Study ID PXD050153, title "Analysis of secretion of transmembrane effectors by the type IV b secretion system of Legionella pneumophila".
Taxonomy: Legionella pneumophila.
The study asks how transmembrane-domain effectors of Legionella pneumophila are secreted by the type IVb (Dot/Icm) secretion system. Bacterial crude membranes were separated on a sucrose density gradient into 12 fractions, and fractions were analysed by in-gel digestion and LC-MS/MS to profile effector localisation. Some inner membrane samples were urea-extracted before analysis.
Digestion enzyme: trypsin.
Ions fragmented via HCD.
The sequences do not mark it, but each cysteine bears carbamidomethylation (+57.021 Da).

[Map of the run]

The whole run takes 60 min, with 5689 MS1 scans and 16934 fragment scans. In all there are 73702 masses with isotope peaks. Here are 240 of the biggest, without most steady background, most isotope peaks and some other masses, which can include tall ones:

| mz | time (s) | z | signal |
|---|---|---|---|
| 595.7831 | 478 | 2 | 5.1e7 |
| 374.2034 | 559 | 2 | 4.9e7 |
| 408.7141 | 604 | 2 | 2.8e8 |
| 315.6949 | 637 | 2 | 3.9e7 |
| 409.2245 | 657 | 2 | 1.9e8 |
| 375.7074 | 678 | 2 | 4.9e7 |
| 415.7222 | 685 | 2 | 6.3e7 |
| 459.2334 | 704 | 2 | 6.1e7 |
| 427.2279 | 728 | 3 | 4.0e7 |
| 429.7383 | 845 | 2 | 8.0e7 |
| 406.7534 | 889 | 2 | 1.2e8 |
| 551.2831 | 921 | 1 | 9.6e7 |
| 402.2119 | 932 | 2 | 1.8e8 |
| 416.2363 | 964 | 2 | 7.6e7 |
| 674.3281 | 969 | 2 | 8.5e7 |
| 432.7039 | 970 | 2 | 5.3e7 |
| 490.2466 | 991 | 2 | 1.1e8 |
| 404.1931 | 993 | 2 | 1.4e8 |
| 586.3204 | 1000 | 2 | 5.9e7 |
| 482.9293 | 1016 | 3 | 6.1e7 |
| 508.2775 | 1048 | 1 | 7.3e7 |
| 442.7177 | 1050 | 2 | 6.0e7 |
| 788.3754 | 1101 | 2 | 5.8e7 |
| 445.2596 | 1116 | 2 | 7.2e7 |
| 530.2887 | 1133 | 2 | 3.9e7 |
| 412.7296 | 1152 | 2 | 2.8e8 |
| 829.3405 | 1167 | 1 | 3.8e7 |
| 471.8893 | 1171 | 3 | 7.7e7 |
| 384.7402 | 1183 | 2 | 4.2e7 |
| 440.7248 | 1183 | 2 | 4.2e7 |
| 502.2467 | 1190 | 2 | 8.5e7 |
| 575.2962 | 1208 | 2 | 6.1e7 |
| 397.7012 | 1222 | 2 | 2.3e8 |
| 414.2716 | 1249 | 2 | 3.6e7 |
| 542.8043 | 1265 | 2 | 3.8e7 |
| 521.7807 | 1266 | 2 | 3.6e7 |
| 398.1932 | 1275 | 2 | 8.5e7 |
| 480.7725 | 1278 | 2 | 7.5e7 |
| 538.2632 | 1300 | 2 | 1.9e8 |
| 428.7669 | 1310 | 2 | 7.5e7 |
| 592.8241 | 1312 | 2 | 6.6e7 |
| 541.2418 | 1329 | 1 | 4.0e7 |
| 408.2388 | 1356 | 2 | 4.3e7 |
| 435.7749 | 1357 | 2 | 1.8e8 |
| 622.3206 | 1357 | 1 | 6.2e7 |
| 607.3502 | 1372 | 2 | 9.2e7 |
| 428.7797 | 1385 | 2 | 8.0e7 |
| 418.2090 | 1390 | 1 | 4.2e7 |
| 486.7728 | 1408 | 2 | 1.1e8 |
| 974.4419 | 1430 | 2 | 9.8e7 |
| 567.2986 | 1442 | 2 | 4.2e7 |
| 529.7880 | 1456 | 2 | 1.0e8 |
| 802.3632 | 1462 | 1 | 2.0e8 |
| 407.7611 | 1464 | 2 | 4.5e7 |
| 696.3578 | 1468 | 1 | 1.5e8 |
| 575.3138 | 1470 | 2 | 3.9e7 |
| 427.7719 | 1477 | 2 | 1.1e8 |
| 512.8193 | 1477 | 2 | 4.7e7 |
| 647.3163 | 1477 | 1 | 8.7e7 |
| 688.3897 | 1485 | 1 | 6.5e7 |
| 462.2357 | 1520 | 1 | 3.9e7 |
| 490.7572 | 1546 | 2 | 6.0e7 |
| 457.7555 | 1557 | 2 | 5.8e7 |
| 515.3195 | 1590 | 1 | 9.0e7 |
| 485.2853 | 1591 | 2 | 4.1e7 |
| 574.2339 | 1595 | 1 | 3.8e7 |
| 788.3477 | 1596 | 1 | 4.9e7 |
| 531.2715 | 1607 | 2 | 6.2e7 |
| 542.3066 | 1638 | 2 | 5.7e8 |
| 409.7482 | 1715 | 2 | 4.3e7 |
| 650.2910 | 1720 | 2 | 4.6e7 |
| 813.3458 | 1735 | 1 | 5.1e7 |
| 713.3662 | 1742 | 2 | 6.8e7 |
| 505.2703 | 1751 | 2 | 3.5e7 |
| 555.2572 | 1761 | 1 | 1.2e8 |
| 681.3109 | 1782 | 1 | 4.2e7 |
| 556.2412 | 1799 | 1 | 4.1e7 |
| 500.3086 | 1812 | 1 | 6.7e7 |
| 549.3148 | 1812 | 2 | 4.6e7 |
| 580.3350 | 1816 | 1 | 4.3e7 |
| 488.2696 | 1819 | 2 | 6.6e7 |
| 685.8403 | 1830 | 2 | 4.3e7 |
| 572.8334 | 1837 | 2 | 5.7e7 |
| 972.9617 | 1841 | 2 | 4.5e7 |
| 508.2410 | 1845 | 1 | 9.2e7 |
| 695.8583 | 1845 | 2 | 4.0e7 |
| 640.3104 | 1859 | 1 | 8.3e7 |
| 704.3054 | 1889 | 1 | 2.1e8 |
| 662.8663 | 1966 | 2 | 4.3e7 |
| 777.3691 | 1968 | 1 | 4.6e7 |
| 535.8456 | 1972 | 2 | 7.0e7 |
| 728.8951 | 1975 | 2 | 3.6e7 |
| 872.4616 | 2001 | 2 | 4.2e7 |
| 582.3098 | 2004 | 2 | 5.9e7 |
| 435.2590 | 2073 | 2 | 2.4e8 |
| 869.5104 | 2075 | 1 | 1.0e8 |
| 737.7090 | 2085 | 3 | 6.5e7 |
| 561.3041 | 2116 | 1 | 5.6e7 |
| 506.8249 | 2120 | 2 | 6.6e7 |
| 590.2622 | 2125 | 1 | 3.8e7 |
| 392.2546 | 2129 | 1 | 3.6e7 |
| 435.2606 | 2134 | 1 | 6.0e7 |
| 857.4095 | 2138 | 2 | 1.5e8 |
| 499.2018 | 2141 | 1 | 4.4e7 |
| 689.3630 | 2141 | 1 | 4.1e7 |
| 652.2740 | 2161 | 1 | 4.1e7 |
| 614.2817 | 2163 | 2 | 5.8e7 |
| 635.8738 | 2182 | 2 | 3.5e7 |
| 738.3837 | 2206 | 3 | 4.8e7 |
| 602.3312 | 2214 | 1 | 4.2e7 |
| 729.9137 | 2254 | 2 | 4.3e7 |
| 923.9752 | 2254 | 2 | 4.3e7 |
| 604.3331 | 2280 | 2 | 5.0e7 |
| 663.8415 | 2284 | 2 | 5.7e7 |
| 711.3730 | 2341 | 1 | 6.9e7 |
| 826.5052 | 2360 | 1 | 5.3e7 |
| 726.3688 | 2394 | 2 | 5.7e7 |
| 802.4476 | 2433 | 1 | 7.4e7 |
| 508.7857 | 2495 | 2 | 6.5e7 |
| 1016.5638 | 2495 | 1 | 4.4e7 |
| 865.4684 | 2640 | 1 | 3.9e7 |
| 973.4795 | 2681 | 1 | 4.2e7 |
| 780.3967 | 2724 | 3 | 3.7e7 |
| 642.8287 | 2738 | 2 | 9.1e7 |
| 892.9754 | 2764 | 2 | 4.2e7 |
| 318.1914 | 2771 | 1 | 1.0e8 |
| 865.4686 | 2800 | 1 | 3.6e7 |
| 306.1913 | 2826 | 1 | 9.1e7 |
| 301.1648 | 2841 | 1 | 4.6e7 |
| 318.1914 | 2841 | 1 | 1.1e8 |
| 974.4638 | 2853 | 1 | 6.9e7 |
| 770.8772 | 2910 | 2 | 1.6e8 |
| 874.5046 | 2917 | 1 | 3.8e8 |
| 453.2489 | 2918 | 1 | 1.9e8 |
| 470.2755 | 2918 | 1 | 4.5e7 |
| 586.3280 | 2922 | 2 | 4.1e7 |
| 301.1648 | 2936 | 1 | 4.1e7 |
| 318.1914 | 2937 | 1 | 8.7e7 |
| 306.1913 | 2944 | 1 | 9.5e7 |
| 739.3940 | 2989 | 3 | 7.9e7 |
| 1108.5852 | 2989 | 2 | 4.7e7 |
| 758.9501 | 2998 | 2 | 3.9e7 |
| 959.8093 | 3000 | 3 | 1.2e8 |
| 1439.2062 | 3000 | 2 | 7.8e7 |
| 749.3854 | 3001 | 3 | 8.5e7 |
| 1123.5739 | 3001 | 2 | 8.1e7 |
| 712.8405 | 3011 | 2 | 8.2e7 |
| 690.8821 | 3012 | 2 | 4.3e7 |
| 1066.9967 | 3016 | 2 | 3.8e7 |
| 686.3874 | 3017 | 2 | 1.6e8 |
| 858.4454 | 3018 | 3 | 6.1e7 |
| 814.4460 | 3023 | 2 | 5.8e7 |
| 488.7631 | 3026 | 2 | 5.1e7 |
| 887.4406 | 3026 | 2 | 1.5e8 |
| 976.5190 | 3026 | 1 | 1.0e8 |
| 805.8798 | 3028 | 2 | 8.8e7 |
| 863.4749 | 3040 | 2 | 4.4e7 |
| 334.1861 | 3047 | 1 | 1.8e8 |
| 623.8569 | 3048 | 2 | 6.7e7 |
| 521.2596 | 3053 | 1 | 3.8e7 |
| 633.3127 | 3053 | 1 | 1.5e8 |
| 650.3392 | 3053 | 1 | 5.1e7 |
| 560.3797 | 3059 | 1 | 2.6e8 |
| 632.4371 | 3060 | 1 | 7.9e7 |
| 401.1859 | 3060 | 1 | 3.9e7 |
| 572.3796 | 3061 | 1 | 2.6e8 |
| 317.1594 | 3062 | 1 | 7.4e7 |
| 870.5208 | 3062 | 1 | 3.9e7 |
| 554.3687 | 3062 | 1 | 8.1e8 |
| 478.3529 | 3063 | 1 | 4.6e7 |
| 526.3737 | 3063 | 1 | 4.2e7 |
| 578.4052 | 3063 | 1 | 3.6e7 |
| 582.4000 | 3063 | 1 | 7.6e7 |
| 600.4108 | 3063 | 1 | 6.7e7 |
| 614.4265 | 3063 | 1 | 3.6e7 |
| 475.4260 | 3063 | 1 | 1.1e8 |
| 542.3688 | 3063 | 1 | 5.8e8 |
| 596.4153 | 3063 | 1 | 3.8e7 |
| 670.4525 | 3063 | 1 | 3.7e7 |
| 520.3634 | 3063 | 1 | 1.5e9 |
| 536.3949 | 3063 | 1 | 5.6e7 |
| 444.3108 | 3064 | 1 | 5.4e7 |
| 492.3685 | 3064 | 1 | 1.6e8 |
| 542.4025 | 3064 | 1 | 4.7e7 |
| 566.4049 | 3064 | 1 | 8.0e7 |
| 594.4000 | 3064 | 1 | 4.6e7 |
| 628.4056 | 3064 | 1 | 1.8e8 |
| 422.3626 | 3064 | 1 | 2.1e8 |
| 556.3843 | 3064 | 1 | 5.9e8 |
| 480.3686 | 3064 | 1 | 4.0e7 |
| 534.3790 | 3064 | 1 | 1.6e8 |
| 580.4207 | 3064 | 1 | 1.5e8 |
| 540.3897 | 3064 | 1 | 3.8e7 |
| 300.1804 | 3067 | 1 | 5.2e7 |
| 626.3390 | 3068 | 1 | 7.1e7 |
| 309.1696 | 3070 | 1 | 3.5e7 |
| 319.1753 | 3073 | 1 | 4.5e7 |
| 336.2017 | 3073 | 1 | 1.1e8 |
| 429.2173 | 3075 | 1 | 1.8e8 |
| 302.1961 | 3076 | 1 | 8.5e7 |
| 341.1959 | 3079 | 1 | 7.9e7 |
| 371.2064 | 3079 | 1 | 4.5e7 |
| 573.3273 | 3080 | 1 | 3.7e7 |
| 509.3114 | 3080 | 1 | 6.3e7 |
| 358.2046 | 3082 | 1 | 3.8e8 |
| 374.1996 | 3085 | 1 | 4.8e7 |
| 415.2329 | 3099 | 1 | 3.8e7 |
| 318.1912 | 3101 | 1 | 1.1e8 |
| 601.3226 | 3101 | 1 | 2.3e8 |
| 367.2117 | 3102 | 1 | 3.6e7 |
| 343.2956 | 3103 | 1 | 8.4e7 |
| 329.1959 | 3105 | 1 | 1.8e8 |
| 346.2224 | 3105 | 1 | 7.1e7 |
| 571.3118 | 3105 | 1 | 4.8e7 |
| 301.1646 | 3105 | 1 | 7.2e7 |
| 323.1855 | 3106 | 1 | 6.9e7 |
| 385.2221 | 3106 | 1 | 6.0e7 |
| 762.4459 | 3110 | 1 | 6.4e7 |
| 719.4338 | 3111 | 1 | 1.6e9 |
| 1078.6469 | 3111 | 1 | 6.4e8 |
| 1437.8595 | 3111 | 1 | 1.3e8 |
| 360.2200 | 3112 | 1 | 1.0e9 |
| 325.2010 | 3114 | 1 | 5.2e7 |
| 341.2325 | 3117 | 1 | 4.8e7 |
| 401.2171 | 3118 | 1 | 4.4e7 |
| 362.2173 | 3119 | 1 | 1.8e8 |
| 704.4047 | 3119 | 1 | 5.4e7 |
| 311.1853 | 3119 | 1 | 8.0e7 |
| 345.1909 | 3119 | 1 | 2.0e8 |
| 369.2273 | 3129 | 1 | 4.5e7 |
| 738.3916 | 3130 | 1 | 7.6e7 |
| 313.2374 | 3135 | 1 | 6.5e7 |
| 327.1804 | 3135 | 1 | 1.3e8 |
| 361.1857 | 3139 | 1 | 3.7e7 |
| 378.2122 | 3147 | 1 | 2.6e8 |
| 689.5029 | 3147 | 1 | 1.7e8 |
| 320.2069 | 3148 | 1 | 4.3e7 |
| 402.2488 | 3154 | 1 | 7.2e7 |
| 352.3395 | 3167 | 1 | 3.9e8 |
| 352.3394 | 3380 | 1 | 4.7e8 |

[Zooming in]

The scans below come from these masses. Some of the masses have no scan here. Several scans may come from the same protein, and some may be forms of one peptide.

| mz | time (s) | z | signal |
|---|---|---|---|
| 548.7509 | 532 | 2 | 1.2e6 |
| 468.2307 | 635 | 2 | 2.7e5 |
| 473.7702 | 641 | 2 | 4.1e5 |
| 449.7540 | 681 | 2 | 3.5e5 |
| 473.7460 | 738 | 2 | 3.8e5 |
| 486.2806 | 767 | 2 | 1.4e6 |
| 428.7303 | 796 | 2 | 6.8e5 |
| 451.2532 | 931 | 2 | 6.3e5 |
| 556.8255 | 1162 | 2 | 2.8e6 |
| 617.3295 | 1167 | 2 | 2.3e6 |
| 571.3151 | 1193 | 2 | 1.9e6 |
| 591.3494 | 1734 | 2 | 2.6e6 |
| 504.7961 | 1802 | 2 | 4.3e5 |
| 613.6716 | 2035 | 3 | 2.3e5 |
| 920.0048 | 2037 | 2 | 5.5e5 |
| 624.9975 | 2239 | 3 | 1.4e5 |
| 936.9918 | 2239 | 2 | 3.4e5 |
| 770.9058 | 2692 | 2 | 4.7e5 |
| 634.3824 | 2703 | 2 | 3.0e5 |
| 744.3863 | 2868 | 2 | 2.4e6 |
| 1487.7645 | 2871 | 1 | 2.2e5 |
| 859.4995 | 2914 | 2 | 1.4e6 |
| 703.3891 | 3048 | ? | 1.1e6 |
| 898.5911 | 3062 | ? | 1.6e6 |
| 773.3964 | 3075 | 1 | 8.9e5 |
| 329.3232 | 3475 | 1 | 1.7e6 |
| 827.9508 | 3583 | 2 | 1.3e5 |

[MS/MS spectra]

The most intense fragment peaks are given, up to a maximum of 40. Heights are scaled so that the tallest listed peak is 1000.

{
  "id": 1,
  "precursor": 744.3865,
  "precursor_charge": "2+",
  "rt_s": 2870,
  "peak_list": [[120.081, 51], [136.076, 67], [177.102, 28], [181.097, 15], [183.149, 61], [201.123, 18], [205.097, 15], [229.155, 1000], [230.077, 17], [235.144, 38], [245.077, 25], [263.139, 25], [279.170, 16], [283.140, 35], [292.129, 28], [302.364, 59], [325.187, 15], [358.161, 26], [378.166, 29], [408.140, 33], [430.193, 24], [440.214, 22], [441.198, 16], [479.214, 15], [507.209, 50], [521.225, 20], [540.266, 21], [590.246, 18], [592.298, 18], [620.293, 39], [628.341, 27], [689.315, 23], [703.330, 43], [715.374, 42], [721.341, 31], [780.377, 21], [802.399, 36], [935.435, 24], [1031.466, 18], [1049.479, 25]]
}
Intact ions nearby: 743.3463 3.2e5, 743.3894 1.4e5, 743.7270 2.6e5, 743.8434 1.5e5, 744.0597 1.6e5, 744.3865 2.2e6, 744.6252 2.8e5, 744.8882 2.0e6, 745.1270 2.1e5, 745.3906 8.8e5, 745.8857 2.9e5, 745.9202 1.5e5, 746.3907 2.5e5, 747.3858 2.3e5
Possible peptides:
- VYDEITVDNPIPL (firm, 99%)
Fragment ions: immonium Y (136.076); internal-TV (201.123); y2 (229.155); internal-DN (230.077); a2 (235.144); internal-DE (245.077); b2 (263.139); internal-NPI (325.187); internal-DEI (358.161); b3 (378.166); internal-YDE (408.140); internal-TVDN (430.193); internal-DNPI (440.214); a4 (479.214); b4 (507.209); internal-YDEI (521.225); a5 (592.298); b5 (620.293); b6-18 (703.330); b6 (721.341); b7-18 (802.399); b8 (935.435); b9-18 (1031.466); b9 (1049.479)

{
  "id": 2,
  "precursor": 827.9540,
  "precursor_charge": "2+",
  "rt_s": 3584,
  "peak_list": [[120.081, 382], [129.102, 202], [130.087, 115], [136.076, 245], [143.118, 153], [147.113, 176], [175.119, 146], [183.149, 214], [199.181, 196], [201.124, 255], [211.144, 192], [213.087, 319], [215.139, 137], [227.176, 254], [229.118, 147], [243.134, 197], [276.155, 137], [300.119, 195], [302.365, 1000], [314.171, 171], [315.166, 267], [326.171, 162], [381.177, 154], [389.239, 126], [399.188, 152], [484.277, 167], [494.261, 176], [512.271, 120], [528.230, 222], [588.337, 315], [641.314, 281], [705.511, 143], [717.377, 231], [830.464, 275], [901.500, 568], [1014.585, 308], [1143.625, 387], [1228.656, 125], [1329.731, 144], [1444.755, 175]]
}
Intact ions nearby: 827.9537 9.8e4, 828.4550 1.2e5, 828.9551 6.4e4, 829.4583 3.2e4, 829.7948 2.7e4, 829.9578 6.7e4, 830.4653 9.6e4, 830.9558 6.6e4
Possible peptides:
- LPDSVELAIEAQLEK (firm, 99%)
Fragment ions: y1-18 (129.102); y1-17 (130.087); y1 (147.113); a2 (183.149); internal-VE-28 (201.124); b2 (211.144); internal-PD (213.087); internal-EL-28 (215.139); internal-VE (229.118); internal-EL (243.134); y2 (276.155); internal-PDS (300.119); internal-ELA (314.171); b3 (326.171); y3 (389.239); internal-PDSV (399.188); a5 (484.277); b5-18 (494.261); b5 (512.271); internal-PDSVE (528.230); y5 (588.337); b6 (641.314); y6 (717.377); y7 (830.464); y8 (901.500); y9 (1014.585); y10 (1143.625); y12 (1329.731); y13 (1444.755)

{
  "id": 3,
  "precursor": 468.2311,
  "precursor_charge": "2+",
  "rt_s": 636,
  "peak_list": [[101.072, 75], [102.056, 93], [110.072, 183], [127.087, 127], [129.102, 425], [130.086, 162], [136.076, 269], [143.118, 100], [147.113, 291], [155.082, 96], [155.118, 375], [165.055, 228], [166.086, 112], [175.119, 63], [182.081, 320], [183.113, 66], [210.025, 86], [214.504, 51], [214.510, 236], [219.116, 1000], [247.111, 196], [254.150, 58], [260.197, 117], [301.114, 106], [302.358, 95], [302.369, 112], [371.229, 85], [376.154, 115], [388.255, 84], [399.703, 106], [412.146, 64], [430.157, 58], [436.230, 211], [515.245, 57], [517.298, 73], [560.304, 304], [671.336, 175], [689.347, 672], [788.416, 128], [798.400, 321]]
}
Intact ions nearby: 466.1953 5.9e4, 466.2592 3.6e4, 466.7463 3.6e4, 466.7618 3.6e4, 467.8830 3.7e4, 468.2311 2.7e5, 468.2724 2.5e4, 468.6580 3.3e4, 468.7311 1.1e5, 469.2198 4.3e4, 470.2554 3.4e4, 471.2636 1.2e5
Possible peptides:
- M(+15.99)VEGDQLK (firm, 99%)
Fragment ions: immonium Q (101.072); immonium E (102.056); y1-18 (129.102); y1-17 (130.086); y1 (147.113); b2-64 (183.113); a2 (219.116); b2 (247.111); y2 (260.197); internal-GDQ (301.114); y3-17 (371.229); b3 (376.154); y3 (388.255); internal-EGDQ (430.157); precursor-64^2 (436.230); y5 (560.304); y6-18 (671.336); y6 (689.347); y7 (788.416)

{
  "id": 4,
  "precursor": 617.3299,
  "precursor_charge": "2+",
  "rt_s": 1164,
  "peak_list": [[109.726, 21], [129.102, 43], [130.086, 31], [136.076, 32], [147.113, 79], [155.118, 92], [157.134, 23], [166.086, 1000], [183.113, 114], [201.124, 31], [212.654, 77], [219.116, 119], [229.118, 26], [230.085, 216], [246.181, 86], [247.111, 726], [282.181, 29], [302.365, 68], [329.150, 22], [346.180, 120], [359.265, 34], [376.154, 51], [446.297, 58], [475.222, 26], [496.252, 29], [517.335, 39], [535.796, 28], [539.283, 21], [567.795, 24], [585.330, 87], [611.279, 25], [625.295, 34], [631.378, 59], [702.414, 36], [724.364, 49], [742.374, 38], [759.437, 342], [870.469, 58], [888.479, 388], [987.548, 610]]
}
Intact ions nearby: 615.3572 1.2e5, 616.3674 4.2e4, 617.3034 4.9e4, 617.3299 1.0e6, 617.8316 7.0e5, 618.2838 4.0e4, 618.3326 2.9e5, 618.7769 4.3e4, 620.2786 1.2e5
Possible peptides:
- VM(+15.99)VEGANASIVK (firm, 99%)
Fragment ions: y1-18 (129.102); y1-17 (130.086); y1 (147.113); b2-64 (183.113); internal-SI (201.124); a2 (219.116); internal-VE (229.118); y2 (246.181); b2 (247.111); b3-64 (282.181); b3 (346.180); y3 (359.265); internal-M(+15.99)VE (376.154); y4 (446.297); b4 (475.222); y5 (517.335); y11-64^2 (535.796); b6-64 (539.283); y11^2 (567.795); precursor-64^2 (585.330); y6 (631.378); y7 (702.414); b8-64 (724.364); y8 (759.437); y9-18 (870.469); y9 (888.479); y10 (987.548)

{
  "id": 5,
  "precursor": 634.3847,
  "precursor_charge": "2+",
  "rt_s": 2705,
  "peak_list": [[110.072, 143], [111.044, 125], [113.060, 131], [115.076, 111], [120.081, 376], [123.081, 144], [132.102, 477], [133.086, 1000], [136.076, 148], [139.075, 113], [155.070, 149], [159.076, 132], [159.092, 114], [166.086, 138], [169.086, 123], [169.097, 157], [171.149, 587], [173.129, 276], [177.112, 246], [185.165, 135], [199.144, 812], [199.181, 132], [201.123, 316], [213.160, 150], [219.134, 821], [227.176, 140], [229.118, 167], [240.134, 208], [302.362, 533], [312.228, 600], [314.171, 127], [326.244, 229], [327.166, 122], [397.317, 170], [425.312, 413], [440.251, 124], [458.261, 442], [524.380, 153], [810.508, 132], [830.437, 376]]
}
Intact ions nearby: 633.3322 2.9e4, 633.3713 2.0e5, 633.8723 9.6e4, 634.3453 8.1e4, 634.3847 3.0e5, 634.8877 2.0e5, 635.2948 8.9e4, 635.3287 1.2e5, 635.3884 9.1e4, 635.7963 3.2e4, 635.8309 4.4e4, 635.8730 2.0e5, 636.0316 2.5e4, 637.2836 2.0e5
Possible peptides:
- VVLLVGQTPAASL (firm, 99%)
Fragment ions: y1 (132.102); internal-AS (159.076); internal-PA (169.097); a2 (171.149); internal-VL-28 (185.165); b2 (199.144); internal-LL-28 (199.181); y2-18 (201.123); internal-VL (213.160); y2 (219.134); internal-LL (227.176); internal-PAA (240.134); b3 (312.228); internal-VLL (326.244); internal-QTP (327.166); a4 (397.317); b4 (425.312); y5-18 (440.251); y5 (458.261); b5 (524.380); b8 (810.508)

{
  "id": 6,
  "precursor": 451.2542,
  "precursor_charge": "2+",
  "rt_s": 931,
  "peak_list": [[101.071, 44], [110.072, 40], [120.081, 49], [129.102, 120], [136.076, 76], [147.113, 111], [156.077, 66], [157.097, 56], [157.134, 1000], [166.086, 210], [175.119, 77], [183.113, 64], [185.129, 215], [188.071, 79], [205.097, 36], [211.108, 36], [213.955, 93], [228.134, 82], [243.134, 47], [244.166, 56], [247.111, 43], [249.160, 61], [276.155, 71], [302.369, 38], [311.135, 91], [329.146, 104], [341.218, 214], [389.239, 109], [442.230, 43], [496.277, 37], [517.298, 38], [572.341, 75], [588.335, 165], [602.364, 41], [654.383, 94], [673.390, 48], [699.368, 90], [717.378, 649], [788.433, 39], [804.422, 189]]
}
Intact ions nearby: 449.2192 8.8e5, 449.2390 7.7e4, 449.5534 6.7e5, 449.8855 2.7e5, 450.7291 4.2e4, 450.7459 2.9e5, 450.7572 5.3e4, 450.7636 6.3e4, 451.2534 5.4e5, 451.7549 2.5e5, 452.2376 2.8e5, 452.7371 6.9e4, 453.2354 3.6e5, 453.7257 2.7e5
Relative to scan 2, this peptide measures about 753.40 Da lighter. The peaks in common include that scan's y1, y2, y3, y5 and y6.
Possible peptides:
- AIEAQLEK (firm, 99%)
Fragment ions: immonium Q (101.071); y1-18 (129.102); y1 (147.113); a2 (157.134); b2 (185.129); internal-IE (243.134); y2 (276.155); internal-EAQ-18 (311.135); internal-EAQ (329.146); y3 (389.239); internal-IEAQ (442.230); y4 (517.298); y5 (588.335); y6-18 (699.368); y6 (717.378)

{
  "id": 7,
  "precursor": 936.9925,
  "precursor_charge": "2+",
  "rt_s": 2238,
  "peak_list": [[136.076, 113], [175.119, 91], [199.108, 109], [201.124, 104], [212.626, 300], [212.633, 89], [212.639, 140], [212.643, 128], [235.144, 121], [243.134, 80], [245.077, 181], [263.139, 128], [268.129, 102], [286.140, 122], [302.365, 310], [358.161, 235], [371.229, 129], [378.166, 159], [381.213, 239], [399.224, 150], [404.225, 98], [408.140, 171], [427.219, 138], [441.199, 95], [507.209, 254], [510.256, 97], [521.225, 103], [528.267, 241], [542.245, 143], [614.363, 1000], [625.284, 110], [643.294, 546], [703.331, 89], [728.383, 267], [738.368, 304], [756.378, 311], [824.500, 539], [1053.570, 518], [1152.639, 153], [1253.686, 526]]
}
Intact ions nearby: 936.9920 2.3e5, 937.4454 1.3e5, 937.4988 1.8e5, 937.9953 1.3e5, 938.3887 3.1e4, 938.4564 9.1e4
Against scan 1, the neutral mass is about 385.21 Da heavier. Shared peaks include scan 1's b2, b3 and b4. Moved by the same mass: scan 1's y2 to 614.363 (y5 here).
Possible peptides:
- VYDEITVDNPIPLTQR (firm, 99%)
Fragment ions: immonium Y (136.076); y1 (175.119); internal-TV (201.124); a2 (235.144); internal-EI (243.134); internal-DE (245.077); b2 (263.139); internal-DEI (358.161); b3 (378.166); y3 (404.225); internal-YDE (408.140); b4 (507.209); internal-YDEI (521.225); y5 (614.363); b6-18 (703.331); y7 (824.500); y9 (1053.570); y10 (1152.639); y11 (1253.686)

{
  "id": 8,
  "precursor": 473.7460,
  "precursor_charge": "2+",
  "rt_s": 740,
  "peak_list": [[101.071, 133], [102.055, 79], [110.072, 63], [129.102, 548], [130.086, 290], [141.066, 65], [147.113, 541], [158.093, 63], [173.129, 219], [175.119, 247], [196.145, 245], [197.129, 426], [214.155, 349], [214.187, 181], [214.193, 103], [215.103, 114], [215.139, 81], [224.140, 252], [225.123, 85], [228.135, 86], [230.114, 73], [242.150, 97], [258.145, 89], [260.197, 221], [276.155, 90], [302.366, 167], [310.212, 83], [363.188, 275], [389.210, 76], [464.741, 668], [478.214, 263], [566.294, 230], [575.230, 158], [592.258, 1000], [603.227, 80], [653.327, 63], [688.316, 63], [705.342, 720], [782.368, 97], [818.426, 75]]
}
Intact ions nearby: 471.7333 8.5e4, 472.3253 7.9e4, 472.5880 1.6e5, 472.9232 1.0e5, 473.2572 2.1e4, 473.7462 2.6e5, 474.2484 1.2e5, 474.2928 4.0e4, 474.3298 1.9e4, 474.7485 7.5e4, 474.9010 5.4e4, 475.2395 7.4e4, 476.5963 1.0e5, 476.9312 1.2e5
Possible peptides:
- QLINDSEK (firm, 99%)
Fragment ions: a1 (101.071); immonium E (102.055); y1-18 (129.102); y1-17 (130.086); y1 (147.113); a2 (214.155); b2-18 (224.140); b2-17 (225.123); internal-IN (228.135); b2 (242.150); y2-18 (258.145); y2 (276.155); y3 (363.188); precursor-18^2 (464.741); y4 (478.214); b5-18 (566.294); y5-17 (575.230); y5 (592.258); b6-18 (653.327); y6-17 (688.316); y6 (705.342); b7-18 (782.368); y7 (818.426)

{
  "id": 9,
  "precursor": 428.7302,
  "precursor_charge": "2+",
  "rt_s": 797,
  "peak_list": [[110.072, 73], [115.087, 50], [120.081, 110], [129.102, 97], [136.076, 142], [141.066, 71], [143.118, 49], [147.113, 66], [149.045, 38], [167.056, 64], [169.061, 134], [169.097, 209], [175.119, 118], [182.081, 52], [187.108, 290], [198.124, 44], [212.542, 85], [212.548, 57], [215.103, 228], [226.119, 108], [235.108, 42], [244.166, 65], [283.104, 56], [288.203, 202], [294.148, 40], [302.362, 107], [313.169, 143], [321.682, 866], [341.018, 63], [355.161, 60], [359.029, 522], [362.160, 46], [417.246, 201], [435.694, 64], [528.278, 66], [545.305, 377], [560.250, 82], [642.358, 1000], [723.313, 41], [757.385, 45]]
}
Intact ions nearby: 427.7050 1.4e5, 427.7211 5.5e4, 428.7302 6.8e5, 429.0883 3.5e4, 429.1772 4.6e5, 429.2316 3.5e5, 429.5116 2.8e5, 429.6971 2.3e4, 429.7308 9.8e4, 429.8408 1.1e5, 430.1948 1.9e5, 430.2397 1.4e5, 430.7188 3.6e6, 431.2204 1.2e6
Possible peptides:
- VDPQEIR (firm, 99%)
Fragment ions: y1 (175.119); a2 (187.108); internal-PQ-28 (198.124); b2 (215.103); internal-PQ (226.119); y2 (288.203); b3-18 (294.148); y5-17^2 (313.169); y5^2 (321.682); internal-PQE (355.161); y3 (417.246); y4-17 (528.278); y4 (545.305); y5 (642.358); y6 (757.385)

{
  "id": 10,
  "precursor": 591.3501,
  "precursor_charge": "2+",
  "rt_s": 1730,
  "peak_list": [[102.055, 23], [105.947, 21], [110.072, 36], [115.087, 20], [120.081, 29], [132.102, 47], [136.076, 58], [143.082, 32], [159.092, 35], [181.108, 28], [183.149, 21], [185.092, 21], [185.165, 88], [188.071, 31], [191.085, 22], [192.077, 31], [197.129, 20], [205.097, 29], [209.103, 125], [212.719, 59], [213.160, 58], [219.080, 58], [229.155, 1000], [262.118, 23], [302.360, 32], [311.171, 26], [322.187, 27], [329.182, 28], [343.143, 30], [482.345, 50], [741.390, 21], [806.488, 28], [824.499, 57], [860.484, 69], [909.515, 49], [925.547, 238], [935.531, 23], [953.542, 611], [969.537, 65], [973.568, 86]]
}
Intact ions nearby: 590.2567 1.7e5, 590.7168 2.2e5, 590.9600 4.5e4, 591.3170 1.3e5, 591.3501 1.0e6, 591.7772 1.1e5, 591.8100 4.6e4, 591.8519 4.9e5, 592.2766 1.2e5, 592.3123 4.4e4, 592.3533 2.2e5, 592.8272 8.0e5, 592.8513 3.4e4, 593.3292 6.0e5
Possible peptides:
- VLLRPSGTEPL (firm, 99%)
Fragment ions: immonium E (102.055); y1 (132.102); internal-PS (185.092); a2 (185.165); b2 (213.160); y2 (229.155); b4 (482.345); b8-18 (806.488); b8 (824.499); a9 (925.547); b9-18 (935.531); b9 (953.542); y9 (969.537)

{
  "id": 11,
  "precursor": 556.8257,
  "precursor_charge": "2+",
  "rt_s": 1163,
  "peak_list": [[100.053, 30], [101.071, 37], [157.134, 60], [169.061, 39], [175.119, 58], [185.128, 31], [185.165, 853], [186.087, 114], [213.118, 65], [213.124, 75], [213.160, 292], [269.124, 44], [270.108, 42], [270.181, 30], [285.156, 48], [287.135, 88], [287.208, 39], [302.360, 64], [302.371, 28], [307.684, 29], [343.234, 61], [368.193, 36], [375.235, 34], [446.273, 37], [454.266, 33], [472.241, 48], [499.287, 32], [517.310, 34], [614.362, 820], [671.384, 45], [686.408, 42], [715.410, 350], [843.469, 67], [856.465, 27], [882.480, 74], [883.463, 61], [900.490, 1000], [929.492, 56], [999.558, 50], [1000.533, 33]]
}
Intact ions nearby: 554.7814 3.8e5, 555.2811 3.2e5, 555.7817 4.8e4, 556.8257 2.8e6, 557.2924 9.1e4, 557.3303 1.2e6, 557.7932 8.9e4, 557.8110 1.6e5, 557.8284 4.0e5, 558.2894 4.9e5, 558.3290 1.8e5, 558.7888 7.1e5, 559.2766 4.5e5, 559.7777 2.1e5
Possible peptides:
- LVGQTPAASLR (firm, 99%)
Fragment ions: immonium Q (101.071); y1 (175.119); a2 (185.165); internal-GQ (186.087); b2 (213.160); internal-GQT-18 (269.124); b3 (270.181); internal-VGQ (285.156); internal-GQT (287.135); y6^2 (307.684); y3 (375.235); y4 (446.273); b5 (499.287); y5 (517.310); y6 (614.362); y7 (715.410); y8 (843.469); y9-18 (882.480); y9-17 (883.463); y9 (900.490); y10 (999.558)

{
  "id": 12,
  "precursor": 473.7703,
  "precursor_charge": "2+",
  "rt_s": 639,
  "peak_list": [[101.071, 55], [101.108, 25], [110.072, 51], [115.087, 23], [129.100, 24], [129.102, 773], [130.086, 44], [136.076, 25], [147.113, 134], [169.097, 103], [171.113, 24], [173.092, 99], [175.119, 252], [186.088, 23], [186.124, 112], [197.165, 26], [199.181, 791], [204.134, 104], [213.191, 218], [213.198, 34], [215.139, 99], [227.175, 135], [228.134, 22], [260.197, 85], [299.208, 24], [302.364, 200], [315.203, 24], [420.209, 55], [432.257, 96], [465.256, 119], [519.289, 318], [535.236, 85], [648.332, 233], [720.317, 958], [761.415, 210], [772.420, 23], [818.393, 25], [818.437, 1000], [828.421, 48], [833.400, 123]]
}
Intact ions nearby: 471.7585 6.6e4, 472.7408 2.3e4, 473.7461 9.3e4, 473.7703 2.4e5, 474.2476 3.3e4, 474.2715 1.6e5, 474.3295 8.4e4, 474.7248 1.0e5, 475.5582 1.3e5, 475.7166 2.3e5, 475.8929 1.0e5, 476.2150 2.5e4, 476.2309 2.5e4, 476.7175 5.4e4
Possible peptides:
- KGLESGSIR (firm, 99%)
Fragment ions: a1 (101.108); b2-17 (169.097); y1 (175.119); b2 (186.124); b3 (299.208); y4 (432.257); precursor-17^2 (465.256); y5 (519.289); y6 (648.332); y7 (761.415); b8 (772.420); y8 (818.437)

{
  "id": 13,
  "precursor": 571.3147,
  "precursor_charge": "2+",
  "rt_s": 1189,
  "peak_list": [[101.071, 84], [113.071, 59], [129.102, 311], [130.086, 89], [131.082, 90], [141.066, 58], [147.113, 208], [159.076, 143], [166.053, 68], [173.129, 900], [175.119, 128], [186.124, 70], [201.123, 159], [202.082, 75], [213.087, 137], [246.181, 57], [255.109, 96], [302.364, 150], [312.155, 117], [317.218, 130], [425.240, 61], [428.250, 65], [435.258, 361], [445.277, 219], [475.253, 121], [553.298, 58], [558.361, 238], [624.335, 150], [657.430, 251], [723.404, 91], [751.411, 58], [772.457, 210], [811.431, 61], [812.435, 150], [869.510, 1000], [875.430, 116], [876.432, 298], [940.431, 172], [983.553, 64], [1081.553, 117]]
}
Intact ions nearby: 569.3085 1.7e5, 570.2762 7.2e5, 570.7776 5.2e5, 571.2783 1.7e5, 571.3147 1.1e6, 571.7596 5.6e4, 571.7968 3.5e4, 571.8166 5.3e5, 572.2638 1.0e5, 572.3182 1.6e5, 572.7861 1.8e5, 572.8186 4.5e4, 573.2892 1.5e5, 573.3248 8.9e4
Possible peptides:
- ASNPDVIQAVK (firm, 99%)
Fragment ions: immonium Q (101.071); y1-18 (129.102); y1-17 (130.086); a2 (131.082); b2-18 (141.066); y1 (147.113); b2 (159.076); internal-SN (202.082); internal-PD (213.087); y2 (246.181); b3-18 (255.109); internal-PDV (312.155); y3 (317.218); internal-PDVI (425.240); y4-17 (428.250); y8^2 (435.258); y4 (445.277); internal-PDVIQ (553.298); y5 (558.361); internal-PDVIQA (624.335); y6 (657.430); y7 (772.457); y8 (869.510); y9 (983.553)

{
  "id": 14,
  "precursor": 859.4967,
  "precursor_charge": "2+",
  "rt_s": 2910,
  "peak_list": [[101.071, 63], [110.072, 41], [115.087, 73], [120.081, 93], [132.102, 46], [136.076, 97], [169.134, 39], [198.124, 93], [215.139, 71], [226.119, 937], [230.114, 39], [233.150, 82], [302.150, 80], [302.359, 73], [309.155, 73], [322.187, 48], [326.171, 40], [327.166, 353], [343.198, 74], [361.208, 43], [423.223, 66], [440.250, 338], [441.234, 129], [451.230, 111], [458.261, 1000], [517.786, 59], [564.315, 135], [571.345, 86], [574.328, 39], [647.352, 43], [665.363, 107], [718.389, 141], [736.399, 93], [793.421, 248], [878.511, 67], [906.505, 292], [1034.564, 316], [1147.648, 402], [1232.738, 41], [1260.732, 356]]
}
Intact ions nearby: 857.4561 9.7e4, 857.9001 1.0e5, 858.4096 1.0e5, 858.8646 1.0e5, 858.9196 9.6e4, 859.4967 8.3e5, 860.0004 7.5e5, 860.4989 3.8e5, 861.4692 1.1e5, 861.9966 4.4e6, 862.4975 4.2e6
Possible peptides:
- ALHELTAGIQLLPQTL (firm, 99%)
Fragment ions: immonium Q (101.071); immonium H (110.072); y1 (132.102); internal-PQ-28 (198.124); y2-18 (215.139); internal-PQ (226.119); internal-QT (230.114); y2 (233.150); internal-PQT-18 (309.155); b3 (322.187); internal-PQT (327.166); y3-18 (343.198); y3 (361.208); y4-18 (440.250); y4-17 (441.234); b4 (451.230); y4 (458.261); b10^2 (517.786); b5 (564.315); y5 (571.345); b11^2 (574.328); b6-18 (647.352); b6 (665.363); b7-18 (718.389); b7 (736.399); b8 (793.421); a9 (878.511); b9 (906.505); b10 (1034.564); b11 (1147.648); a12 (1232.738); b12 (1260.732)

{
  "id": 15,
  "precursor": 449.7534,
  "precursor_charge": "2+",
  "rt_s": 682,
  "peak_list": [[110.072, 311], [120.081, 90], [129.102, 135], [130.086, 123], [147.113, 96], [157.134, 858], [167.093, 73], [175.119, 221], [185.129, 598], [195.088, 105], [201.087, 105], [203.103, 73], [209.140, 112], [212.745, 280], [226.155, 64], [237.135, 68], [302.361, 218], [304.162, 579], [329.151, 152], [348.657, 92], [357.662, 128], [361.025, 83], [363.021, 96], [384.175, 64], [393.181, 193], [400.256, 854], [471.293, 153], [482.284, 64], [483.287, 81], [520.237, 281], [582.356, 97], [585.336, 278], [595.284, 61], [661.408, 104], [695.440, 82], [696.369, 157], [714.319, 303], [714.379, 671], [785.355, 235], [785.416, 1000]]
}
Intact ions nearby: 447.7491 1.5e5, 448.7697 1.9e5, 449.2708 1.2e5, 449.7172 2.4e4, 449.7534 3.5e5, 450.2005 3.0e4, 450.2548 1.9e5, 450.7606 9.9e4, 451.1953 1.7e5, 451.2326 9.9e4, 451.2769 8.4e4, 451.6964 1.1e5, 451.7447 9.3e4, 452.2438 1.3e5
Possible peptides:
- IAQ(+0.98)NAPGVK (firm, 99%)
Fragment ions: y1-18 (129.102); y1-17 (130.086); y1 (147.113); a2 (157.134); b2 (185.129); internal-AQ(+0.98) (201.087); y4 (400.256); y5 (471.293); y6 (585.336); y7 (714.379); y8 (785.416)

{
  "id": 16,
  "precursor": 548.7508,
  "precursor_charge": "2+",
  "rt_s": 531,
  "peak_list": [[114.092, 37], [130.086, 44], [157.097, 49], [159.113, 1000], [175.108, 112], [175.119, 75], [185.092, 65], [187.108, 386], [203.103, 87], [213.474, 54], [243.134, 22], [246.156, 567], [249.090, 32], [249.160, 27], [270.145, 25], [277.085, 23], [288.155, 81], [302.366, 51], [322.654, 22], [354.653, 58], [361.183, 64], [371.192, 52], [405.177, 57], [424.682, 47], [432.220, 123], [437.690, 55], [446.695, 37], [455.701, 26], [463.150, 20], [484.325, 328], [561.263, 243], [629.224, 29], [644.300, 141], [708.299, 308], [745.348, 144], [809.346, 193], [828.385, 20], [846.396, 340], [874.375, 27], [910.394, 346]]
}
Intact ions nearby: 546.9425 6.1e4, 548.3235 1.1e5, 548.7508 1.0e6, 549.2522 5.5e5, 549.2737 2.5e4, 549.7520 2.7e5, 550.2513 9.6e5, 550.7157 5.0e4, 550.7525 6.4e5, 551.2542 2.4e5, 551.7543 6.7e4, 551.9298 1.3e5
Possible peptides:
- SVTTM(+15.99)EADAR (firm, 99%)
Fragment ions: a2 (159.113); internal-TT-28 (175.108); y1 (175.119); internal-TT-18 (185.092); b2 (187.108); internal-TT (203.103); y2 (246.156); internal-TM(+15.99) (249.090); b3-18 (270.145); internal-M(+15.99)E (277.085); b3 (288.155); y6-64^2 (322.654); y6^2 (354.653); y3 (361.183); b4-18 (371.192); y7^2 (405.177); y4 (432.220); y8-18^2 (446.695); y8^2 (455.701); internal-M(+15.99)EAD (463.150); y5 (561.263); y6-64 (644.300); y6 (708.299); y7-64 (745.348); y7 (809.346); y8-64 (846.396); y8 (910.394)

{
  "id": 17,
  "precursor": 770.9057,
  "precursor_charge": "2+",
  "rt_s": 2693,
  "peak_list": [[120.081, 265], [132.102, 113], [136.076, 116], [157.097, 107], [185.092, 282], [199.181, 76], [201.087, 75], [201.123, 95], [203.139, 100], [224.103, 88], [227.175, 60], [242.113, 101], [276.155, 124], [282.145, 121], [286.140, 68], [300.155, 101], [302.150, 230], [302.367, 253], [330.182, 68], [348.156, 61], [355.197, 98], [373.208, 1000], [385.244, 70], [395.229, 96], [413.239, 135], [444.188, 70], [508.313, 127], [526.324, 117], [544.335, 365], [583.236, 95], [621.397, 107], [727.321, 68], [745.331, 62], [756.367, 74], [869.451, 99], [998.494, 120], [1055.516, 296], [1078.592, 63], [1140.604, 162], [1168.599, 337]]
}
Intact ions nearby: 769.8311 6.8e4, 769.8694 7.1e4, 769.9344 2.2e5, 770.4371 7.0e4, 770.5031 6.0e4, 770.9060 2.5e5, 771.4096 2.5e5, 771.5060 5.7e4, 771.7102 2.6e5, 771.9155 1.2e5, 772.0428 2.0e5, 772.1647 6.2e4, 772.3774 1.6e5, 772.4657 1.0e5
Possible peptides:
- AEFLASHLEGLPSGL (firm, 99%)
Fragment ions: immonium F (120.081); y1 (132.102); internal-PS-28 (157.097); internal-PS (185.092); b2 (201.087); internal-PSG-18 (224.103); internal-PSG (242.113); y3 (276.155); internal-LEG-18 (282.145); internal-LEG (300.155); b3 (348.156); y4-18 (355.197); y4 (373.208); internal-LEGL (413.239); b7 (756.367); b8 (869.451); b9 (998.494); b10 (1055.516); a11 (1140.604); b11 (1168.599)

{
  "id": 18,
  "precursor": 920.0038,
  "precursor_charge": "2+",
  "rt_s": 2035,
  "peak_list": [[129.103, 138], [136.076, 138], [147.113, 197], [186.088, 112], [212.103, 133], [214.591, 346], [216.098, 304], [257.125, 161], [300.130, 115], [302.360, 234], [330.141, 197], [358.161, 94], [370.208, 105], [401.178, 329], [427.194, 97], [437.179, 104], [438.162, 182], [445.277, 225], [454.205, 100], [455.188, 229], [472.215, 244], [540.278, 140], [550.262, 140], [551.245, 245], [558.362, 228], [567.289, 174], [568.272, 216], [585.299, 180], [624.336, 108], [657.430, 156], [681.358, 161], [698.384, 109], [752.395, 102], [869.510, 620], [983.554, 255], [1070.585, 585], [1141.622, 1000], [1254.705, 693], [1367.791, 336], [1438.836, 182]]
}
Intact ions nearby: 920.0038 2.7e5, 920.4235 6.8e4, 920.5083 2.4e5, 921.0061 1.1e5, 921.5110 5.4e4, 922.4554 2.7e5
Compared with scan 13, this peptide measures about 697.38 Da heavier. Recurring here: scan 13's y1, y4, y5, y6, y8 and y9.
Possible peptides:
- TNNAALLASNPDVIQAVK (firm, 99%)
Fragment ions: y1-18 (129.103); y1 (147.113); internal-NA (186.088); internal-NP (212.103); b2 (216.098); internal-NAA (257.125); internal-NNA (300.130); b3 (330.141); internal-NAAL (370.208); b4 (401.178); y4 (445.277); b5-18 (454.205); b5-17 (455.188); b5 (472.215); y5 (558.362); b6-18 (567.289); b6-17 (568.272); b6 (585.299); internal-PDVIQA (624.336); y6 (657.430); b7-17 (681.358); b7 (698.384); b8-17 (752.395); y8 (869.510); y9 (983.554); y10 (1070.585); y11 (1141.622); y12 (1254.705); y13 (1367.791); y14 (1438.836)

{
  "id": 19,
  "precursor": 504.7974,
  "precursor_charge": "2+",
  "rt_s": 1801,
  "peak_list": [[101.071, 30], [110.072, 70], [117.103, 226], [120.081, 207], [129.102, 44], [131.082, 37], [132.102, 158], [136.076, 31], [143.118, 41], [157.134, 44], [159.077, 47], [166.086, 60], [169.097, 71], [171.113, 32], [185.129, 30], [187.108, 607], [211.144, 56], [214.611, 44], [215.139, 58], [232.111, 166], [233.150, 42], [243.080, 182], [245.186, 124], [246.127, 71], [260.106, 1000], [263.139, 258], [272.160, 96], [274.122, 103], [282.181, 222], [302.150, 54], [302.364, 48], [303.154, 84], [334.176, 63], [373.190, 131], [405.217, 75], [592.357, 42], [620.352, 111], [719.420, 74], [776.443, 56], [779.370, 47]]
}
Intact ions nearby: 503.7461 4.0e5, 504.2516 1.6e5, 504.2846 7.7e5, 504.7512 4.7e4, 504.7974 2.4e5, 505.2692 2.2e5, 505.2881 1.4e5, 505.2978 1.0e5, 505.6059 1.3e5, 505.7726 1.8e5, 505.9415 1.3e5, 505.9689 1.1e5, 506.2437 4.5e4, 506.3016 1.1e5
Possible peptides:
- GVLHGGVVGTL (fair, 80%)
- something unlisted (speculative, 20%)
Fragment ions: immonium H (110.072); a2 (129.102); y1 (132.102); y2-18 (215.139); y2 (233.150); y3-18 (272.160); a7 (592.357); b7 (620.352); b8 (719.420); b9 (776.443)

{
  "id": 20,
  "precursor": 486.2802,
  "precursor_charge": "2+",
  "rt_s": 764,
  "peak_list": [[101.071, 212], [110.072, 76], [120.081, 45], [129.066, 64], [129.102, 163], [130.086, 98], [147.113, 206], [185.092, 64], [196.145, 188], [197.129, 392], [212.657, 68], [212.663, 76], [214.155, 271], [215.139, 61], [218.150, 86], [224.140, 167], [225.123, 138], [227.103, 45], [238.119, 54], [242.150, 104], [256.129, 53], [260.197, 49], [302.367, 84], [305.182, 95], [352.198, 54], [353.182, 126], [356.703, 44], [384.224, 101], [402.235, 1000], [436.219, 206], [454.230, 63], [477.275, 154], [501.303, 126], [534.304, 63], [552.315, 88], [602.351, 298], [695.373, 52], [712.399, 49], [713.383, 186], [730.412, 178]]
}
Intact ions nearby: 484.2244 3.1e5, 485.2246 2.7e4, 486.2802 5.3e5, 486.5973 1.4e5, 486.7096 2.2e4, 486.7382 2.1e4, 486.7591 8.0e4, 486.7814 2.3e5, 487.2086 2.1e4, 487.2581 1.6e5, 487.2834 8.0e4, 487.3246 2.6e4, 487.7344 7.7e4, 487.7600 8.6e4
Possible peptides:
- QLQTVPSAK (firm, 99%)
Fragment ions: a1 (101.071); y1-18 (129.102); y1-17 (130.086); y1 (147.113); internal-PS (185.092); internal-VP (197.129); a2 (214.155); y2 (218.150); b2-18 (224.140); b2-17 (225.123); internal-PSA-18 (238.119); b2 (242.150); internal-PSA (256.129); y3 (305.182); b3-18 (352.198); b3-17 (353.182); y7-18^2 (356.703); y4-18 (384.224); y4 (402.235); b4-17 (454.230); precursor-18^2 (477.275); y5 (501.303); b5-18 (552.315); y6 (602.351); y7-18 (712.399); y7-17 (713.383); y7 (730.412)

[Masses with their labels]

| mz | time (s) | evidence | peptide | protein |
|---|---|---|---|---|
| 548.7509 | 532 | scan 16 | SVTTM(+15.99)EADAR | BON domain-containing protein (A0AAN5T4S9) |
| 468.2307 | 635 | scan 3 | M(+15.99)VEGDQLK | dotY |
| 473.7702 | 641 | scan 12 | KGLESGSIR | BON domain-containing protein (A0AAN5T4S9) |
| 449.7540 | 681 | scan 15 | IAQ(+0.98)NAPGVK | BON domain-containing protein (A0AAN5T4S9) |
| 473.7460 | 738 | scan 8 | QLINDSEK | dotY |
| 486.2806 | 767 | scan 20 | QLQTVPSAK | glmM |
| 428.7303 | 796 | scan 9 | VDPQEIR | dotY |
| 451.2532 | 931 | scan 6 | AIEAQLEK | glmM |
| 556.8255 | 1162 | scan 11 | LVGQTPAASLR | BON domain-containing protein (A0AAN5T4S9) |
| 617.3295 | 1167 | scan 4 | VM(+15.99)VEGANASIVK | glmM |
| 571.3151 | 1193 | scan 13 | ASNPDVIQAVK | glmM |
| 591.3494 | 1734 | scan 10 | VLLRPSGTEPL | glmM |
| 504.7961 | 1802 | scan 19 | GVLHGGVVGTL (uncertain) | glmM, if the peptide is right |
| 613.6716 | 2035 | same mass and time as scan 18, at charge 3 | TNNAALLASNPDVIQAVK | glmM |
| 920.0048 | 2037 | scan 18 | TNNAALLASNPDVIQAVK | glmM |
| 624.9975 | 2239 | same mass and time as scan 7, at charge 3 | VYDEITVDNPIPLTQR | BON domain-containing protein (A0AAN5T4S9) |
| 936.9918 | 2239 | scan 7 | VYDEITVDNPIPLTQR | BON domain-containing protein (A0AAN5T4S9) |
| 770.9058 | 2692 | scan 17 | AEFLASHLEGLPSGL | dotY |
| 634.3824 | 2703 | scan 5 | VVLLVGQTPAASL | BON domain-containing protein (A0AAN5T4S9) |
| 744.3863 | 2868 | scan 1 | VYDEITVDNPIPL | BON domain-containing protein (A0AAN5T4S9) |
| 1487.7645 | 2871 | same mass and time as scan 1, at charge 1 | VYDEITVDNPIPL | BON domain-containing protein (A0AAN5T4S9) |
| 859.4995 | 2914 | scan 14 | ALHELTAGIQLLPQTL | glmM |
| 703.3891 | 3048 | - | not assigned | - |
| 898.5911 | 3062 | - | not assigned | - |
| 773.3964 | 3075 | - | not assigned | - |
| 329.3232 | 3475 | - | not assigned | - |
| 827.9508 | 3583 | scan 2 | LPDSVELAIEAQLEK | glmM |

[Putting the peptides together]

- Scans 1, 5, 7, 11, 12, 15 and 16: 7 peptides of BON domain-containing protein (O6C86_11120, A0AAN5T4S9). These scans cover residues 40-49, 77-90, 96-104, 106-121 and 139-147 of its 190 residues.
- Scans 2, 4, 6, 10, 13, 14, 18 and 20: 8 peptides of Phosphoglucosamine mutase (glmM, Q5ZRT4). These scans cover residues 121-144, 358-373, 378-395, 407-417 and 420-431 of its 455 residues. Scan 19 may belong here too.
- Scans 3, 8, 9 and 17: 4 peptides of Type 4 apparatus protein DotY (dotY, Q5ZYR7). These scans cover residues 89-103, 125-132 and 166-180 of its 230 residues.